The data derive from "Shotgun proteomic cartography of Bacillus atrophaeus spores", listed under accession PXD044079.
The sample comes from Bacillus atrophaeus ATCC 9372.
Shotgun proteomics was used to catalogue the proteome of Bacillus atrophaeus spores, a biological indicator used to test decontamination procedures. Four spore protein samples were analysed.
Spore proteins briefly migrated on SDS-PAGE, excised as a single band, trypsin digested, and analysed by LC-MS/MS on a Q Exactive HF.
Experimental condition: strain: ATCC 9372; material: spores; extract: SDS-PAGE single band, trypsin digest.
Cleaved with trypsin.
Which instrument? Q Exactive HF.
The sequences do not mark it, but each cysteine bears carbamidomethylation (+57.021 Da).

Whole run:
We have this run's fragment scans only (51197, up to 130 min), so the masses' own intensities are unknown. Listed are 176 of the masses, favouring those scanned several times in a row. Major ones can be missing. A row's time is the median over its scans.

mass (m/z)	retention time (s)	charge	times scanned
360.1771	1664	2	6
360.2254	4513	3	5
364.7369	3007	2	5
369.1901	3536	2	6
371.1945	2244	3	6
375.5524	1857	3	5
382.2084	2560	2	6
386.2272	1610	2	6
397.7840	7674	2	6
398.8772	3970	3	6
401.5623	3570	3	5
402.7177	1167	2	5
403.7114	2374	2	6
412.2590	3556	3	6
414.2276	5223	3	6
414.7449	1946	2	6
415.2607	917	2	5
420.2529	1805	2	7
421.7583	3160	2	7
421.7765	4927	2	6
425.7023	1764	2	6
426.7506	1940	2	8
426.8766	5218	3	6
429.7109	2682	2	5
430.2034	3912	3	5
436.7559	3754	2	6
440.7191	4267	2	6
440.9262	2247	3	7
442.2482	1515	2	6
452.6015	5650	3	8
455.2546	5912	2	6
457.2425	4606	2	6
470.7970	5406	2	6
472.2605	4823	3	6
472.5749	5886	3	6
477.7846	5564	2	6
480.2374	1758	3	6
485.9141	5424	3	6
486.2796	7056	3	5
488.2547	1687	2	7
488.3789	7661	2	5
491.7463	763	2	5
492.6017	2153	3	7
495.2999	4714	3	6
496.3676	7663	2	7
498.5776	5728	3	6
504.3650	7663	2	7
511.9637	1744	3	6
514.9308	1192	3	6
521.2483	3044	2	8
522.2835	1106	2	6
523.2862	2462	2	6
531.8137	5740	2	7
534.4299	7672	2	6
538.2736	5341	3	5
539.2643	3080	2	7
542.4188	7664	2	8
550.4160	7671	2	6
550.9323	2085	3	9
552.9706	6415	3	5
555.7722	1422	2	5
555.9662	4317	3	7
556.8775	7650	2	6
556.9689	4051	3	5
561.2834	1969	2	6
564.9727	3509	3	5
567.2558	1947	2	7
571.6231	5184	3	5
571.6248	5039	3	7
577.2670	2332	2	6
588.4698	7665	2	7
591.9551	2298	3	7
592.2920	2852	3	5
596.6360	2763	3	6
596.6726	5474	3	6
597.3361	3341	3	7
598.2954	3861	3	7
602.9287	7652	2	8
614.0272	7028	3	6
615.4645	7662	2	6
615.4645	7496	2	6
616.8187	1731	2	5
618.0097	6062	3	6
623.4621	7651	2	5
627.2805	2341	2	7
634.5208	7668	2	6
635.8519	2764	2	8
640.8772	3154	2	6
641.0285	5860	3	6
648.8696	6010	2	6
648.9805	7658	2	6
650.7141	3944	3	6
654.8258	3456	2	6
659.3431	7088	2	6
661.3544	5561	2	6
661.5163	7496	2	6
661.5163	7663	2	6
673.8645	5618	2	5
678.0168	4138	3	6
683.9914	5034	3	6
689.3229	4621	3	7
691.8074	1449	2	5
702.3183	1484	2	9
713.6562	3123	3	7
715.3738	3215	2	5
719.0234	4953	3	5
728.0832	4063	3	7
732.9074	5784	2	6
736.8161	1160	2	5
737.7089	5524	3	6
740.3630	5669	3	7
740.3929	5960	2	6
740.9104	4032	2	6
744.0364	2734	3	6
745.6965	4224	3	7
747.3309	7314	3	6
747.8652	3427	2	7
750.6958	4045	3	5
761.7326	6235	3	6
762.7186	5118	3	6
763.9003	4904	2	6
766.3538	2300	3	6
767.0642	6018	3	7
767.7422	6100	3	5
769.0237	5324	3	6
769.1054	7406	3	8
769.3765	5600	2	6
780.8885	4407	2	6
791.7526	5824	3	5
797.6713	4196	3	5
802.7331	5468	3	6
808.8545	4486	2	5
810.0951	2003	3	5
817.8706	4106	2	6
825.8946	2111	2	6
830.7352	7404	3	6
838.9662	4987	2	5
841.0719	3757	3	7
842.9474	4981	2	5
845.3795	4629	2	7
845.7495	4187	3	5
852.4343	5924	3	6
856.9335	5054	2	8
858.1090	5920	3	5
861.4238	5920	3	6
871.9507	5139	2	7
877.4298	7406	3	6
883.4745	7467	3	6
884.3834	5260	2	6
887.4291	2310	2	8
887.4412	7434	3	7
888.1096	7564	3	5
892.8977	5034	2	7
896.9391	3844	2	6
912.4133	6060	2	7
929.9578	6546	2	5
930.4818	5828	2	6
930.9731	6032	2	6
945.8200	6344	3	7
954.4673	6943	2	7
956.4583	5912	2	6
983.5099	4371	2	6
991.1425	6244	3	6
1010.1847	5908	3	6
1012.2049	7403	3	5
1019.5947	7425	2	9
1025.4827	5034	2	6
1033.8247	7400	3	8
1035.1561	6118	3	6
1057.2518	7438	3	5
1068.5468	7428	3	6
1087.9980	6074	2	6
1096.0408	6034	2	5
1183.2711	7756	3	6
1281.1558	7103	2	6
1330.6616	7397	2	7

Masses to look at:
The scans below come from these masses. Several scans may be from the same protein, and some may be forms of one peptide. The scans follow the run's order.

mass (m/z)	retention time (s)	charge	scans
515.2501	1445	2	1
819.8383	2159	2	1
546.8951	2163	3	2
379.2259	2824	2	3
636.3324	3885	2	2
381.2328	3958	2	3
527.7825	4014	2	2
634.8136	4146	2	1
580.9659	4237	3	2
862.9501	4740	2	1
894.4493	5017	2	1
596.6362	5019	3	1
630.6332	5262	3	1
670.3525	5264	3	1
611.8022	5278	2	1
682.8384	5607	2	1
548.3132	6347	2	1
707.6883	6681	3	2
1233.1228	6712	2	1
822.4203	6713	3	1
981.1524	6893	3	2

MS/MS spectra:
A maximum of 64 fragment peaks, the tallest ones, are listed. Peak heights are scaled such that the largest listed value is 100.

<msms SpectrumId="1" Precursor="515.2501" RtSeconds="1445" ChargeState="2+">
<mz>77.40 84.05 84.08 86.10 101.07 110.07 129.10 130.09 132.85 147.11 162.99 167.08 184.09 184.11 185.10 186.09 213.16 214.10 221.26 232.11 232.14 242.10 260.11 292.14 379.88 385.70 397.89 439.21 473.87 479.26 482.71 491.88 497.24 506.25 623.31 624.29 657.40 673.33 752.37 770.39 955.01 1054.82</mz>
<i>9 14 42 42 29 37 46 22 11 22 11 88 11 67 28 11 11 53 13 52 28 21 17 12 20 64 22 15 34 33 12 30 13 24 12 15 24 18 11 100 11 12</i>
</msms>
Matched peaks: 147.11 y1 | 479.26 y4 | 673.33 y6 | 770.39 y7 | 385.70 y7^2 | 260.11 b2 | 129.10 y1-H2O | 130.09 y1-NH3 | 242.10 b2-H2O | 101.07 a1 | 232.11 a2 | 506.25 precursor-H2O^2 | 292.14 internal PGH | 439.21 internal PGHF | 624.29 internal PGHFGQ | 84.05 Q-NH3 immonium | 84.08 K-NH3 immonium | 110.07 H immonium
ID: QMPGHFGQK
Estimated confidence: 0.99

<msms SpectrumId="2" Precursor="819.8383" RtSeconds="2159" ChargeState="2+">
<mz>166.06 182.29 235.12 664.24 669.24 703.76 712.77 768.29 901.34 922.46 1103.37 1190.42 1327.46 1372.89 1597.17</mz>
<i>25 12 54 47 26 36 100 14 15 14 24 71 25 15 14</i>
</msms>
Matched peaks: 901.34 y7 | 1103.37 y9 | 1190.42 y10 | 1327.46 y11 | 664.24 y11^2 | 712.77 y12^2 | 768.29 y6-H2O | 703.76 y12-H2O^2 | 235.12 internal PH
ID: LTPHSSDDDDMSYR
Estimated confidence: 0.90

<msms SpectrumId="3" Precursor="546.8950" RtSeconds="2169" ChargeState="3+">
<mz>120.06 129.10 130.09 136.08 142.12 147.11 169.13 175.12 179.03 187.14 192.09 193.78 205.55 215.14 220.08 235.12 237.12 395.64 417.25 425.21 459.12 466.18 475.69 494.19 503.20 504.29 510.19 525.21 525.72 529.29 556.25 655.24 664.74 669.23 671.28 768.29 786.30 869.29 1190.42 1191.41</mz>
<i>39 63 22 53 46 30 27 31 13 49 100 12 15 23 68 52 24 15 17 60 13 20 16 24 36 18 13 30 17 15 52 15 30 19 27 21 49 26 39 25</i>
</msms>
Matched peaks: 175.12 y1 | 425.21 y3 | 556.25 y4 | 671.28 y5 | 786.30 y6 | 1190.42 y10 | 215.14 b2 | 768.29 y6-H2O | 655.24 y11-H2O^2 | 475.69 b9-H2O^2 | 187.14 a2 | 136.08 Y immonium
ID: LTPHSSDDDDMSYR
Estimated confidence: 0.99

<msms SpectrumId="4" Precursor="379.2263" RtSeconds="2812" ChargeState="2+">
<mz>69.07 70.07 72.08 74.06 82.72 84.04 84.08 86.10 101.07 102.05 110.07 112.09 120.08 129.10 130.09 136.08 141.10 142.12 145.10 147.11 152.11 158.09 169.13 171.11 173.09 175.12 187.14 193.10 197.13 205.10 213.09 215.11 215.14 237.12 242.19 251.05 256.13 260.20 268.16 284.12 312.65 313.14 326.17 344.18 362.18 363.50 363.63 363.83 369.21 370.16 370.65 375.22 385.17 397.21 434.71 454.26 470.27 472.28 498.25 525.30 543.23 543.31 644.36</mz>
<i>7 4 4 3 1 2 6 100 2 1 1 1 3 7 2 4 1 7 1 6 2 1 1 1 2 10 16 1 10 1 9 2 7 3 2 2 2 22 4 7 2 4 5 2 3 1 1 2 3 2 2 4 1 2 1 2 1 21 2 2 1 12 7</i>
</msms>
Matched peaks: 147.11 y1 | 260.20 y2 | 375.22 y3 | 472.28 y4 | 543.31 y5 | 644.36 y6 | 215.14 b2 | 498.25 b5 | 129.10 y1-H2O | 130.09 y1-NH3 | 242.19 y2-H2O | 454.26 y4-H2O | 525.30 y5-H2O | 197.13 b2-H2O | 268.16 b3-H2O | 187.14 a2 | 145.10 internal TA-CO | 173.09 internal TA | 213.09 internal PD | 284.12 internal APD | 326.17 internal PDL | 385.17 internal TAPD | 397.21 internal APDL | 70.07 P immonium | 74.06 T immonium | 84.08 K-NH3 immonium | 86.10 L/I immonium
ID: ITAPDLK
Estimated confidence: 0.99

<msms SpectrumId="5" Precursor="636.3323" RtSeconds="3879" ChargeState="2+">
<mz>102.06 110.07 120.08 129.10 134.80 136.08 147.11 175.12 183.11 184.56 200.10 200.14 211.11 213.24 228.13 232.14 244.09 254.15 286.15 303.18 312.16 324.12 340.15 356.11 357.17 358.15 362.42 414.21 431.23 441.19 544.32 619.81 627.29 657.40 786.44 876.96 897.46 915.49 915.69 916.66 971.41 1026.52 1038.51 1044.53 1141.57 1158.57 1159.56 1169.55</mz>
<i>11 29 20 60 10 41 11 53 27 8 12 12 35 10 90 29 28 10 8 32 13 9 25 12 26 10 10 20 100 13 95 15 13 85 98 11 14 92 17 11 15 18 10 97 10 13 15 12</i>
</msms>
Matched peaks: 175.12 y1 | 303.18 y2 | 431.23 y3 | 544.32 y4 | 657.40 y5 | 786.44 y6 | 915.49 y7 | 1044.53 y8 | 1158.57 y9 | 228.13 b2 | 357.17 b3 | 286.15 y2-NH3 | 414.21 y3-NH3 | 1026.52 y8-H2O | 211.11 b2-NH3 | 340.15 b3-NH3 | 200.14 a2 | 244.09 internal NE | 102.06 E immonium | 1159.56 y9 M+1
ID: LNEEELIQQR
Estimated confidence: 0.99

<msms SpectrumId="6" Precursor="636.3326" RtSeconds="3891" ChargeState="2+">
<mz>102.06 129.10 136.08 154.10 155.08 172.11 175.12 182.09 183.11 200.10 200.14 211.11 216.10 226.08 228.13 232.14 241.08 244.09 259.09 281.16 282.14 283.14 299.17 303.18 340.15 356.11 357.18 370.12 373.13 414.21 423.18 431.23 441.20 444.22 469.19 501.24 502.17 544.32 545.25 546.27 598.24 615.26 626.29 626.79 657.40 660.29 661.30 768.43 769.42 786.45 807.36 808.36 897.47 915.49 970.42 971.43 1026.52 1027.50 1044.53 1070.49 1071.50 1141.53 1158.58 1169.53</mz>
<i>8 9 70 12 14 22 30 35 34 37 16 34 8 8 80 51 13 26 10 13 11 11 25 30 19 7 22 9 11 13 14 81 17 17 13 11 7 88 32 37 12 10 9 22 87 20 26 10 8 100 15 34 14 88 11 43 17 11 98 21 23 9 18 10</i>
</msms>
Same precursor as scan 5 and at about the same time. Recurring here: scan 5's y2, y3, y4, y5, y6, y7, y8 and y9.
Matched peaks: 175.12 y1 | 303.18 y2 | 431.23 y3 | 544.32 y4 | 657.40 y5 | 786.45 y6 | 915.49 y7 | 1044.53 y8 | 1158.58 y9 | 228.13 b2 | 357.18 b3 | 615.26 b5 | 414.21 y3-NH3 | 768.43 y6-H2O | 769.42 y6-NH3 | 1026.52 y8-H2O | 1027.50 y8-NH3 | 211.11 b2-NH3 | 340.15 b3-NH3 | 469.19 b4-NH3 | 598.24 b5-NH3 | 200.14 a2 | 216.10 internal NE-CO | 226.08 internal NE-H2O | 241.08 internal EE-H2O | 244.09 internal NE | 259.09 internal EE | 373.13 internal NEE | 102.06 E immonium
ID: LNEEELIQQR
Estimated confidence: 0.99
Likely interfering peptide: QAVYFDTPDGR (2+, m/z 634.80): 200.10 b2 | 232.14 y2 | 299.17 b3 | 444.22 y4 | 660.29 y6 | 807.36 y7

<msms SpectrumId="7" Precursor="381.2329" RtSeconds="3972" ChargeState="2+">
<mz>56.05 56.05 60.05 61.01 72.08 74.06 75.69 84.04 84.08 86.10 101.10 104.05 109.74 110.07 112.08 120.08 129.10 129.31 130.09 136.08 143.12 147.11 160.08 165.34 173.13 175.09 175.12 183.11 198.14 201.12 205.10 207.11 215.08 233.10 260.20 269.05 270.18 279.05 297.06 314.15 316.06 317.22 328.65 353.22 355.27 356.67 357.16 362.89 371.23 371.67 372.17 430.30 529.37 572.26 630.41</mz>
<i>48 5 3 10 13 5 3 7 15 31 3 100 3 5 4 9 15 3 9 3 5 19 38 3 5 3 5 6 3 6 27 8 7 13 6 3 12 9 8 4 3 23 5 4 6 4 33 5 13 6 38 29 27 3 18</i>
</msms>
Matched peaks: 147.11 y1 | 260.20 y2 | 317.22 y3 | 430.30 y4 | 529.37 y5 | 630.41 y6 | 233.10 b2 | 129.10 y1-H2O | 130.09 y1-NH3 | 215.08 b2-H2O | 314.15 b3-H2O | 205.10 a2 | 173.13 internal TV-CO | 183.11 internal TV-H2O | 201.12 internal TV | 270.18 internal VLG | 371.23 internal TVLG | 72.08 V immonium | 74.06 T immonium | 84.08 K-NH3 immonium | 86.10 L/I immonium | 104.05 M immonium
ID: MTVLGIK
Estimated confidence: 0.99

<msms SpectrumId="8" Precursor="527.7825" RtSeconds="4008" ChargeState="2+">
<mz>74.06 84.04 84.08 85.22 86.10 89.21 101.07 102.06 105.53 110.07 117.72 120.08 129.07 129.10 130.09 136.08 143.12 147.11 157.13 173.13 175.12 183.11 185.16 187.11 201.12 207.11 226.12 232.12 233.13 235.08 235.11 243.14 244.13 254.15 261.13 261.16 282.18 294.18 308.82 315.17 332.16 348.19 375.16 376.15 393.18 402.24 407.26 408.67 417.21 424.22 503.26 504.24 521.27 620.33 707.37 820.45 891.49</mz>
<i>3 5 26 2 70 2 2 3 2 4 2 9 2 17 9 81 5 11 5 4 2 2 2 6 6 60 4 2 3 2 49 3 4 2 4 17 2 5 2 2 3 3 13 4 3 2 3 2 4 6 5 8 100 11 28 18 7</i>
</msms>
Matched peaks: 147.11 y1 | 261.16 y2 | 424.22 y3 | 521.27 y4 | 620.33 y5 | 707.37 y6 | 820.45 y7 | 891.49 y8 | 235.11 b2 | 348.19 b3 | 129.10 y1-H2O | 130.09 y1-NH3 | 243.14 y2-H2O | 244.13 y2-NH3 | 503.26 y4-H2O | 504.24 y4-NH3 | 417.21 b4-H2O | 207.11 a2 | 173.13 internal IS-CO | 183.11 internal IS-H2O | 187.11 internal SV | 201.12 internal IS | 375.16 internal PYN | 84.08 K-NH3 immonium | 86.10 L/I immonium | 136.08 Y immonium
ID: YAISVPYNK
Estimated confidence: 0.99

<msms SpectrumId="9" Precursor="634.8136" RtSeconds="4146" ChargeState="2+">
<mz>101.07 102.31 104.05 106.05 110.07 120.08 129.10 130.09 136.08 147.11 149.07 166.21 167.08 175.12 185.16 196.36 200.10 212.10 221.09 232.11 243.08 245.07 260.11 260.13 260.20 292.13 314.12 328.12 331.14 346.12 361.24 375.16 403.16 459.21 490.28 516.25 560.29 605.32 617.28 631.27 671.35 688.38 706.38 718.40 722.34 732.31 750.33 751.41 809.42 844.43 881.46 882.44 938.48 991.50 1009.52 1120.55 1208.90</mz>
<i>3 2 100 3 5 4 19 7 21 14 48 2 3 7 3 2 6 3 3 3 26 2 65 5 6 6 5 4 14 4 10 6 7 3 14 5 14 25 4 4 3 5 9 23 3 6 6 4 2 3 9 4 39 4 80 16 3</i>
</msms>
Matched peaks: 147.11 y1 | 260.20 y2 | 361.24 y3 | 490.28 y4 | 605.32 y5 | 718.40 y6 | 881.46 y7 | 938.48 y8 | 1009.52 y9 | 260.11 b2 | 331.14 b3 | 129.10 y1-H2O | 130.09 y1-NH3 | 1120.55 y10-NH3 | 560.29 y10-H2O^2 | 243.08 b2-NH3 | 314.12 b3-NH3 | 232.11 a2 | 200.10 internal QA | 221.09 internal GY | 245.07 internal DE | 292.13 internal AGY | 328.12 internal DET-H2O | 346.12 internal DET | 101.07 Q immonium | 104.05 M immonium | 136.08 Y immonium
ID: MQAGYIDETLK
Estimated confidence: 0.99

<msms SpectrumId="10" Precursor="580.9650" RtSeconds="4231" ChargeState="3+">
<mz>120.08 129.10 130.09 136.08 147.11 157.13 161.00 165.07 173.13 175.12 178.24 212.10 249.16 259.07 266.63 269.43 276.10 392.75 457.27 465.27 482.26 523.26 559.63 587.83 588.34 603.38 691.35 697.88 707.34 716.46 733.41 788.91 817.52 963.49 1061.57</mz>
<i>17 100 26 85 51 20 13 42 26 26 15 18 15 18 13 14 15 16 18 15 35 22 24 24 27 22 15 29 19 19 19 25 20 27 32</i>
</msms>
Matched peaks: 147.11 y1 | 603.38 y5 | 716.46 y6 | 817.52 y7 | 1061.57 y9 | 587.83 y10^2 | 697.88 y12^2 | 733.41 y13^2 | 276.10 b2 | 129.10 y1-H2O | 130.09 y1-NH3 | 457.27 y4-H2O | 465.27 y8-NH3^2 | 788.91 y14-NH3^2 | 212.10 b2-CH4SO | 259.07 b2-NH3 | 559.63 precursor-CH4SO^3 | 136.08 Y immonium | 588.34 y10^2 M+1
ID: M[Oxidation]QAGYIDETLKQSLK
Estimated confidence: 0.99

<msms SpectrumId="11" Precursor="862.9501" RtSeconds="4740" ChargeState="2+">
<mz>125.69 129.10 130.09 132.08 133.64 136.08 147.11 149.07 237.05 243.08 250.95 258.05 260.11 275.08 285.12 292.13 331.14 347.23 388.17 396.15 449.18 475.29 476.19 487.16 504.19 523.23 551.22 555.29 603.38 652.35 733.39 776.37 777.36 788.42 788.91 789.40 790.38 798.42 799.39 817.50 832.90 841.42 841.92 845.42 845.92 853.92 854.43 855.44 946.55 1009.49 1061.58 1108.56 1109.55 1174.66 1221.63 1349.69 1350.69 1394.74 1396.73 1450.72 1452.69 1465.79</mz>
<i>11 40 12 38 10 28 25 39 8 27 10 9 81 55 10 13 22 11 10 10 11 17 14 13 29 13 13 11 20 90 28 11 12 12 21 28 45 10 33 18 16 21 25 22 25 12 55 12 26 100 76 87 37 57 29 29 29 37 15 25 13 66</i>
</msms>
Against scan 10, the neutral mass is about 15.99 Da lighter. Recurring here: scan 10's y1, y5, y7, y9 and y13^2.
Matched peaks: 147.11 y1 | 347.23 y3 | 475.29 y4 | 603.38 y5 | 817.50 y7 | 946.55 y8 | 1061.58 y9 | 1174.66 y10 | 1394.74 y12 | 1465.79 y13 | 733.39 y13^2 | 260.11 b2 | 331.14 b3 | 388.17 b4 | 551.22 b5 | 129.10 y1-H2O | 130.09 y1-NH3 | 788.42 y14-H2O^2 | 788.91 y14-NH3^2 | 243.08 b2-NH3 | 523.23 a5 | 854.43 precursor-NH3^2 | 292.13 internal AGY | 136.08 Y immonium
ID: MQAGYIDETLKQSLK
Estimated confidence: 0.99
Likely interfering peptide: NCTGAIVGYHPFGGFK (2+, m/z 862.91): 275.08 b2 | 504.19 b5 | 555.29 y5 | 652.35 y6 | 789.40 y7 | 1009.49 y9 | 1108.56 y10 | 1221.63 y11 | 1349.69 y13

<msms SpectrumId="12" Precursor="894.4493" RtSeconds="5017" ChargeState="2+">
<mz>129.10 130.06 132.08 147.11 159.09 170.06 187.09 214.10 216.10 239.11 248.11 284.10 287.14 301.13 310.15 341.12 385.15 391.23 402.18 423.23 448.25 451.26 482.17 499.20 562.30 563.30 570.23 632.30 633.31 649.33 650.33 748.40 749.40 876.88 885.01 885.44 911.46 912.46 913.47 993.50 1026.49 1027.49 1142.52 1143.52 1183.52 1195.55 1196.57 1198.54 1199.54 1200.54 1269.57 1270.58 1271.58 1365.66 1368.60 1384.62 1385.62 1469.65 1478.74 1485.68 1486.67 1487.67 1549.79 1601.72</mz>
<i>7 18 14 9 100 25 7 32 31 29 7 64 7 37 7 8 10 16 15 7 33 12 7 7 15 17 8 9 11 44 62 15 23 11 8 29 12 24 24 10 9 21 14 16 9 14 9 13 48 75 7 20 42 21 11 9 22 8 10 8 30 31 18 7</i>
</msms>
Matched peaks: 451.26 y3 | 993.50 y8 | 1195.55 y10 | 1365.66 y12 | 1478.74 y13 | 1549.79 y14 | 239.11 b2 | 310.15 b3 | 423.23 b4 | 885.44 precursor-H2O^2
ID: HTALGLSDNEAIDIYR
Estimated confidence: 0.90
Likely interfering peptide: WNTNAGDDYVSNGPFK (2+, m/z 892.90): 147.11 y1 | 301.13 b2 | 391.23 y3 | 402.18 b3 | 448.25 y4 | 562.30 y5 | 649.33 y6 | 748.40 y7 | 911.46 y8 | 1026.49 y9 | 1198.54 y11 | 1269.57 y12

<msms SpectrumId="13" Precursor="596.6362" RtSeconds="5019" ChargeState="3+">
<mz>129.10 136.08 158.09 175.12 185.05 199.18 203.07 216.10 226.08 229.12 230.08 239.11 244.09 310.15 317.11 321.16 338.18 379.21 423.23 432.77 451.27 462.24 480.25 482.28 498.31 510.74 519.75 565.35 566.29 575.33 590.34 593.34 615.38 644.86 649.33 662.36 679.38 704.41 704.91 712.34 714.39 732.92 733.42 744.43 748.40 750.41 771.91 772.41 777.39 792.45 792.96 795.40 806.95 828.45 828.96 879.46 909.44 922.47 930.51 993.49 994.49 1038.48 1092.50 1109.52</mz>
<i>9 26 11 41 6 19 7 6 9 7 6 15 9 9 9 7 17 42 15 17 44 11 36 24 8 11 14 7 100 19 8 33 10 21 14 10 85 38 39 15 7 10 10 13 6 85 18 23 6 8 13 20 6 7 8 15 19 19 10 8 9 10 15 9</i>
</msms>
Same neutral mass as scan 12, at another charge and at about the same time. Recurring here: that scan's b2, b3, b4, y3 and y8.
Matched peaks: 175.12 y1 | 338.18 y2 | 451.27 y3 | 566.29 y4 | 679.38 y5 | 750.41 y6 | 879.46 y7 | 993.49 y8 | 239.11 b2 | 310.15 b3 | 423.23 b4 | 480.25 b5 | 593.34 b6 | 795.40 b8 | 909.44 b9 | 1038.48 b10 | 519.75 b10^2 | 1109.52 b11 | 158.09 y1-NH3 | 321.16 y2-NH3 | 462.24 b5-H2O | 575.33 b6-H2O | 662.36 b7-H2O | 777.39 b8-H2O | 510.74 b10-H2O^2 | 1092.50 b11-NH3 | 185.05 internal SD-H2O | 203.07 internal SD | 216.10 internal NE-CO | 226.08 internal NE-H2O | 229.12 internal ID | 230.08 internal DN | 244.09 internal NE | 317.11 internal SDN | 136.08 Y immonium | 994.49 y8 M+1
ID: HTALGLSDNEAIDIYR
Estimated confidence: 0.99
Likely interfering peptide: LIDRPIRPLFADGFR (3+, m/z 596.01): 379.21 y3 | 498.31 b4 | 712.34 y6 | 922.47 y8

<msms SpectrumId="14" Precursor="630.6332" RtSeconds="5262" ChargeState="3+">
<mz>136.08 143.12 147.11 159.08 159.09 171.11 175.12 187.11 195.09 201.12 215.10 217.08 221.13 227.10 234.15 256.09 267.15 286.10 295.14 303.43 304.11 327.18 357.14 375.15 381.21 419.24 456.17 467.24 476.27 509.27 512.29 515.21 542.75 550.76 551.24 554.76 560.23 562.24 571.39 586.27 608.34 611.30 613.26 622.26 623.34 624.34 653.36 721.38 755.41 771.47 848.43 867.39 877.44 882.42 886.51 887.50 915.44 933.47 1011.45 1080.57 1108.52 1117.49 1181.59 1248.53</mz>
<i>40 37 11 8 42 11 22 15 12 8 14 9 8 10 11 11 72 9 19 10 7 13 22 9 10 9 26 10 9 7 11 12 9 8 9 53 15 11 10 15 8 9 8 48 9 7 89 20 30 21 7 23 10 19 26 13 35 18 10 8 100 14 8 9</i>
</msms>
Matched peaks: 175.12 y1 | 419.24 y3 | 653.36 y5 | 327.18 y5^2 | 882.42 y7 | 1011.45 y8 | 1108.52 y9 | 554.76 y9^2 | 611.30 y10^2 | 295.14 b2 | 267.15 a2 | 286.10 internal TDS-H2O | 304.11 internal TDS | 375.15 internal TDSA | 456.17 internal PEND
ID: FFTDSALPENDPHMLR
Estimated confidence: 0.99

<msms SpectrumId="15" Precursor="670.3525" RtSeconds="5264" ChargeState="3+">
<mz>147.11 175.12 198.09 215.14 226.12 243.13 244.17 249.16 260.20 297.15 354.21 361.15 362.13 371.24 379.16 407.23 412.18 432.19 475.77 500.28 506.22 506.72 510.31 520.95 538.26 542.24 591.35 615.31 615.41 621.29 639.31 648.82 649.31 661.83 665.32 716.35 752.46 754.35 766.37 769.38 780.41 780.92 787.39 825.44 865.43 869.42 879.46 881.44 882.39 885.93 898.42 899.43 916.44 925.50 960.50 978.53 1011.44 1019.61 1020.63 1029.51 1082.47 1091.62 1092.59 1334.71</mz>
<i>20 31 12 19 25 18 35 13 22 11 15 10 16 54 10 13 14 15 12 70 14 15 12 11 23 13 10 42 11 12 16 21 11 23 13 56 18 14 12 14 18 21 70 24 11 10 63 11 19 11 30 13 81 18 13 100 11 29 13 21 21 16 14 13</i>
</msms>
Matched peaks: 147.11 y1 | 260.20 y2 | 615.41 y5 | 752.46 y6 | 1019.61 y9 | 510.31 y9^2 | 1334.71 y12 | 780.41 y14^2 | 379.16 b3 | 754.35 b14^2 | 198.09 b2-H2O | 361.15 b3-H2O | 362.13 b3-NH3 | 432.19 b4-H2O | 780.92 y14^2 M+1
ID: QSYAPQADEPGLHIIEIK
Estimated confidence: 0.90
Likely interfering peptide: HGTEITDQEAVAYALYPK (3+, m/z 669.33): 244.17 y2 | 407.23 y3 | 538.26 b5 | 591.35 y5 | 825.44 y7 | 882.39 b8 | 1011.44 b9 | 1082.47 b10

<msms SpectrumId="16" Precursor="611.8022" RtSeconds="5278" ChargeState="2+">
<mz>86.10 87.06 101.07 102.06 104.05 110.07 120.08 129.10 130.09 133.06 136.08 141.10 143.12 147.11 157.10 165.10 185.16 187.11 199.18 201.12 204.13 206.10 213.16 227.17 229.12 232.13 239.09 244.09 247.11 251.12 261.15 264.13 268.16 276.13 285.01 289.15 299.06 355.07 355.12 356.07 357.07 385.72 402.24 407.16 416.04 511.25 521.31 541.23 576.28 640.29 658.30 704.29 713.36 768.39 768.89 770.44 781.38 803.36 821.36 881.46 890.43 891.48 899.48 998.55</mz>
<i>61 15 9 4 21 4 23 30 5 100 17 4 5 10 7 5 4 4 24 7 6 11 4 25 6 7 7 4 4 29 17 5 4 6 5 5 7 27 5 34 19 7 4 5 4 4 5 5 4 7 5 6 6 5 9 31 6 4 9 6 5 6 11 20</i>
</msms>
Matched peaks: 133.06 y1 | 232.13 y2 | 289.15 y3 | 402.24 y4 | 187.11 b2 | 658.30 b6 | 821.36 b7 | 268.16 b3-H2O | 640.29 b6-H2O | 803.36 b7-H2O | 86.10 L/I immonium | 87.06 N immonium | 101.07 Q immonium | 102.06 E immonium | 136.08 Y immonium
ID: VSVEDQYIGVN
Estimated confidence: 0.99

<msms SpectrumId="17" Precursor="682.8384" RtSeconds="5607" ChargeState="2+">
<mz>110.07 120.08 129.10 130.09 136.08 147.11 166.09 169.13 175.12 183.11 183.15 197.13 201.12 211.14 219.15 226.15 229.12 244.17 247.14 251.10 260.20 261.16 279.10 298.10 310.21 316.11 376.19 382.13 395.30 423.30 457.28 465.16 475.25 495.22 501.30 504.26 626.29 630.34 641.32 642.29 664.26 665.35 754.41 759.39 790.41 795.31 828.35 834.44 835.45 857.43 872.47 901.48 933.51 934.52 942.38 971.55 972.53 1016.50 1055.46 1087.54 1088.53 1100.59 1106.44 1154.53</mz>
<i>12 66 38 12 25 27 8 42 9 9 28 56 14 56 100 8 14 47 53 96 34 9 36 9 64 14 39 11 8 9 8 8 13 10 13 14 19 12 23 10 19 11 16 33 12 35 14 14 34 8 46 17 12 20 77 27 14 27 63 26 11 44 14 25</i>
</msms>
Matched peaks: 147.11 y1 | 261.16 y2 | 795.31 y6 | 942.38 y7 | 1055.46 y8 | 1154.53 y9 | 626.29 y10^2 | 211.14 b2 | 310.21 b3 | 423.30 b4 | 129.10 y1-H2O | 130.09 y1-NH3 | 183.15 a2 | 395.30 a4 | 457.28 internal PVIF | 120.08 F immonium
ID: LPVIFMCENNK
Estimated confidence: 0.99
Likely interfering peptide: DYADFLHEDLK (2+, m/z 683.32): 260.20 y2 | 279.10 b2 | 465.16 b4 | 641.32 y5 | 754.41 y6 | 901.48 y7 | 1016.50 y8 | 1087.54 y9 | 1106.44 b9

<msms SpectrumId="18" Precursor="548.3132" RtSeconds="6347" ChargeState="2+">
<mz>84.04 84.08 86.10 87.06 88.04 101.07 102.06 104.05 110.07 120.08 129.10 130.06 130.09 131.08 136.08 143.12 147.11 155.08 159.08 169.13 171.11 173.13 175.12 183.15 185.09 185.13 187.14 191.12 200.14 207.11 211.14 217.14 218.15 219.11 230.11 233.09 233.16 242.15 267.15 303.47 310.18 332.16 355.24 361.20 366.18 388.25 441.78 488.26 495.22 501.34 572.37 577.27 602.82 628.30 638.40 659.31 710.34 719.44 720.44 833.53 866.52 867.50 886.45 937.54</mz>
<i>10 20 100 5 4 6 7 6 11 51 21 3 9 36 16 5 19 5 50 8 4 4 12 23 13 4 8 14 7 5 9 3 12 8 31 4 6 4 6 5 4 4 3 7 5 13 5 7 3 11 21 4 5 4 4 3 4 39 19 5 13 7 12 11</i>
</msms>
Matched peaks: 147.11 y1 | 218.15 y2 | 388.25 y4 | 501.34 y5 | 572.37 y6 | 719.44 y7 | 866.52 y8 | 937.54 y9 | 159.08 b2 | 230.11 b3 | 129.10 y1-H2O | 130.09 y1-NH3 | 200.14 y2-H2O | 577.27 b6-H2O | 131.08 a2 | 143.12 internal LG-CO | 171.11 internal LG | 185.13 internal AL | 191.12 internal AF-CO | 219.11 internal AF | 242.15 internal ALG | 355.24 internal ALGL | 366.18 internal AFF | 84.08 K-NH3 immonium | 86.10 L/I immonium | 120.08 F immonium
ID: SAAFFALGLAK
Estimated confidence: 0.99

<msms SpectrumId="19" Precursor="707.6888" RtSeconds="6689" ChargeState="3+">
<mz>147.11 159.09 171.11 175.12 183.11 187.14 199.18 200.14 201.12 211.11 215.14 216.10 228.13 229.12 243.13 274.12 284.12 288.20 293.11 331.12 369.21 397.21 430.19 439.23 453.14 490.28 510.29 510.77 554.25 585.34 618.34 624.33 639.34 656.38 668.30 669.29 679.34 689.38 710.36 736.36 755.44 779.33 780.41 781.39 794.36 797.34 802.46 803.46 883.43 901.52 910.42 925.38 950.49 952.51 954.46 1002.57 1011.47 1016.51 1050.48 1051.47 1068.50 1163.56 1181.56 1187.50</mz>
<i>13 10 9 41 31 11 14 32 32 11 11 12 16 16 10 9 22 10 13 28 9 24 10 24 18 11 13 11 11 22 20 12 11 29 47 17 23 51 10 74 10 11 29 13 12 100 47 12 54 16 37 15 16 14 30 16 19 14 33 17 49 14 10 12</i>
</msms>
Matched peaks: 175.12 y1 | 679.34 y6 | 736.36 y7 | 883.43 y8 | 954.46 y9 | 228.13 b2 | 624.33 b6 | 211.11 b2-NH3 | 200.14 a2 | 284.12 internal PAD | 397.21 internal PADL | 510.29 internal PADLI | 639.34 internal PADLIE
ID: QVPADLIEATEAFGSTTSQR
Estimated confidence: 0.90

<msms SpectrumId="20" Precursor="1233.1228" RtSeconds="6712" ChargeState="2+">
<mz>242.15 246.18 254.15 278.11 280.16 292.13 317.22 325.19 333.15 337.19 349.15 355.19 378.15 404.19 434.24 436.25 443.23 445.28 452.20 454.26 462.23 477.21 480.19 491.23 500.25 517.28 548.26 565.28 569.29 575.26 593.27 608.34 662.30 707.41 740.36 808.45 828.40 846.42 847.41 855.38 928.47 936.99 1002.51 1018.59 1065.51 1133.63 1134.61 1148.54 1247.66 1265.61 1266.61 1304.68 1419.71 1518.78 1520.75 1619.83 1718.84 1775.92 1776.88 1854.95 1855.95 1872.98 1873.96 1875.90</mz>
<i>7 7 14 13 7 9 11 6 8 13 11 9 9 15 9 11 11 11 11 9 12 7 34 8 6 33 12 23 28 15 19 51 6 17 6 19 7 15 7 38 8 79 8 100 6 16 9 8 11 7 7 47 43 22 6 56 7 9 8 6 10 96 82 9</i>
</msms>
Matched peaks: 246.18 y2 | 317.22 y3 | 445.28 y4 | 608.34 y5 | 707.41 y6 | 808.45 y7 | 1018.59 y9 | 1133.63 y10 | 1247.66 y11 | 1304.68 y12 | 1419.71 y13 | 1518.78 y14 | 1619.83 y15 | 1775.92 y17 | 1872.98 y18 | 936.99 y18^2 | 1002.51 y19^2 | 242.15 b3 | 462.23 b5 | 593.27 b6 | 846.42 b9 | 1854.95 y18-H2O | 1855.95 y18-NH3 | 928.47 y18-NH3^2 | 575.26 b6-H2O | 828.40 b9-H2O | 434.24 a5 | 565.28 a6 | 254.15 internal PGV | 278.11 internal GYG | 292.13 internal YQ | 355.19 internal PGVT | 454.26 internal PGVTV | 569.29 internal PGVTVD
ID: AIGYGMPGVTVDGNDPLTVYQAVK
Estimated confidence: 0.99

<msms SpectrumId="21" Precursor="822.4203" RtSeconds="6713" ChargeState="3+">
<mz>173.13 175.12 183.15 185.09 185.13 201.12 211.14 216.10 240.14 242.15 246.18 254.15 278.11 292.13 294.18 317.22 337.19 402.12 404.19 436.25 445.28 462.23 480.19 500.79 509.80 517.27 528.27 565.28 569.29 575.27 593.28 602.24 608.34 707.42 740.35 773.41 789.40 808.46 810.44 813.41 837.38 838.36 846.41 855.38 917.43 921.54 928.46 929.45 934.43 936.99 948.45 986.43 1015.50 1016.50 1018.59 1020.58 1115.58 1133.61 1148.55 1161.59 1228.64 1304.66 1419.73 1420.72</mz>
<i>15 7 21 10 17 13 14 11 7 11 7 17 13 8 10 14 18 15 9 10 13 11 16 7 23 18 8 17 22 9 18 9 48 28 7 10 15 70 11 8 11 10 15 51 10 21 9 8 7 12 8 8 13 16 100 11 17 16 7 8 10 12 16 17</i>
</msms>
Same neutral mass as scan 20, at another charge and at about the same time. Recurring here: scan 20's y3, y4, y5, y6, y7, y9, y10 and y18^2.
Matched peaks: 246.18 y2 | 317.22 y3 | 445.28 y4 | 608.34 y5 | 707.42 y6 | 808.46 y7 | 921.54 y8 | 1018.59 y9 | 509.80 y9^2 | 1133.61 y10 | 936.99 y18^2 | 185.13 b2 | 242.15 b3 | 462.23 b5 | 593.28 b6 | 846.41 b9 | 500.79 y9-H2O^2 | 575.27 b6-H2O | 929.45 b10-H2O | 565.28 a6 | 173.13 internal VT-CO | 183.15 internal PL-CO | 201.12 internal VT | 211.14 internal PL | 254.15 internal PGV | 278.11 internal GYG | 292.13 internal YQ | 402.12 internal DGND | 569.29 internal PGVTVD
ID: AIGYGMPGVTVDGNDPLTVYQAVK
Estimated confidence: 0.99

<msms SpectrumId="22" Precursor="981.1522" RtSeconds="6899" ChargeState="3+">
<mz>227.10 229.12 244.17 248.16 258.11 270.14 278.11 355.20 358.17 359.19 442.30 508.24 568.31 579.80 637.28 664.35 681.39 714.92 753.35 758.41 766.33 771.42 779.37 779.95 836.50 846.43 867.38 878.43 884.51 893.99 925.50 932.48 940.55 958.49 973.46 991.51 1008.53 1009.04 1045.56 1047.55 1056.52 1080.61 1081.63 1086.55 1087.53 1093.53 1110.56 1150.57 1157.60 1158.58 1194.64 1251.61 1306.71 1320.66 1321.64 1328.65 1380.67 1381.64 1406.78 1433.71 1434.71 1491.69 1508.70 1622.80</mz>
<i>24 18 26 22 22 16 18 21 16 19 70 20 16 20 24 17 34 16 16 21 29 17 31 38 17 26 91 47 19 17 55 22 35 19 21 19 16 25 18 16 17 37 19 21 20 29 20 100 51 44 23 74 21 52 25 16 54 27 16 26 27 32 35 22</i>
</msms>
Matched peaks: 248.16 y2 | 508.24 y4 | 637.28 y5 | 766.33 y6 | 867.38 y7 | 1093.53 y9 | 1150.57 y10 | 1251.61 y11 | 1380.67 y12 | 1508.70 y13 | 358.17 b3 | 568.31 b5 | 681.39 b6 | 958.49 b8 | 1086.55 b9 | 1157.60 b10 | 1320.66 b11 | 359.19 y3-H2O | 1491.69 y13-NH3 | 258.11 internal QE | 278.11 internal NY
ID: KNDPLLNYQAYLQETGLLTEEMETK
Estimated confidence: 0.99

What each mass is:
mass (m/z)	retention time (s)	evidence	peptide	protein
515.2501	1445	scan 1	QMPGHFGQK	2-oxoisovalerate dehydrogenase subunit alpha (A0ABM5LYH4)
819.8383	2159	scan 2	LTPHSSDDDDMSYR	2-oxoisovalerate dehydrogenase subunit alpha (A0ABM5LYH4)
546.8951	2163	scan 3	LTPHSSDDDDMSYR	2-oxoisovalerate dehydrogenase subunit alpha (A0ABM5LYH4)
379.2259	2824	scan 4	ITAPDLK	accA
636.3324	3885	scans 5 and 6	LNEEELIQQR	accA
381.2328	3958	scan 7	MTVLGIK	Glycine betaine ABC transporter (Permease) (A0ABM5M490)
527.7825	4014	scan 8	YAISVPYNK	2-oxoisovalerate dehydrogenase subunit alpha (A0ABM5LYH4)
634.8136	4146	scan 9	MQAGYIDETLK	accA
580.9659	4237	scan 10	M[Oxidation]QAGYIDETLKQSLK	accA
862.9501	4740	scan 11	MQAGYIDETLKQSLK	accA
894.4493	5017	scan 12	HTALGLSDNEAIDIYR	2-oxoisovalerate dehydrogenase subunit alpha (A0ABM5LYH4)
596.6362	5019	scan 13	HTALGLSDNEAIDIYR	2-oxoisovalerate dehydrogenase subunit alpha (A0ABM5LYH4)
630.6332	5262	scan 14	FFTDSALPENDPHMLR	menD
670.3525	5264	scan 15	QSYAPQADEPGLHIIEIK	menD
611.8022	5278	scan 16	VSVEDQYIGVN	accA
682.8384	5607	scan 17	LPVIFMCENNK	2-oxoisovalerate dehydrogenase subunit alpha (A0ABM5LYH4)
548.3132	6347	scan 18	SAAFFALGLAK	menD
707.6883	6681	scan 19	QVPADLIEATEAFGSTTSQR	Glycine betaine ABC transporter (Permease) (A0ABM5M490)
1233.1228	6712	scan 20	AIGYGMPGVTVDGNDPLTVYQAVK	2-oxoisovalerate dehydrogenase subunit alpha (A0ABM5LYH4)
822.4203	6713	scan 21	AIGYGMPGVTVDGNDPLTVYQAVK	2-oxoisovalerate dehydrogenase subunit alpha (A0ABM5LYH4)
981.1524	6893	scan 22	KNDPLLNYQAYLQETGLLTEEMETK	2-oxoisovalerate dehydrogenase subunit alpha (A0ABM5LYH4)

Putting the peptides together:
- Scans 1, 2, 3, 8, 12, 13, 17, 20, 21 and 22: 7 peptides of 2-oxoisovalerate dehydrogenase subunit alpha (BATR1942_10330, A0ABM5LYH4). These scans cover residues 6-21, 106-114, 174-193, 204-227, 249-262 and 272-296 of its 330 residues.
- Scans 4, 5, 6, 9, 10, 11 and 16: 5 peptides of Acetyl-coenzyme A carboxylase carboxyl transferase subunit alpha (accA, A0ABM5LZV7). These scans cover residues 249-255, 277-291, 296-305 and 315-325 of its 325 residues.
- Scans 7 and 19: 2 peptides of Glycine betaine ABC transporter (Permease) (BATR1942_20140, A0ABM5M490). These scans cover residues 170-196 of its 282 residues.
- Scans 14, 15 and 18: 3 peptides of 2-succinyl-5-enolpyruvyl-6-hydroxy-3-cyclohexene-1-carboxylate synthase (menD, A0ABN3ZD85). These scans cover residues 56-66, 131-146 and 535-552 of its 579 residues.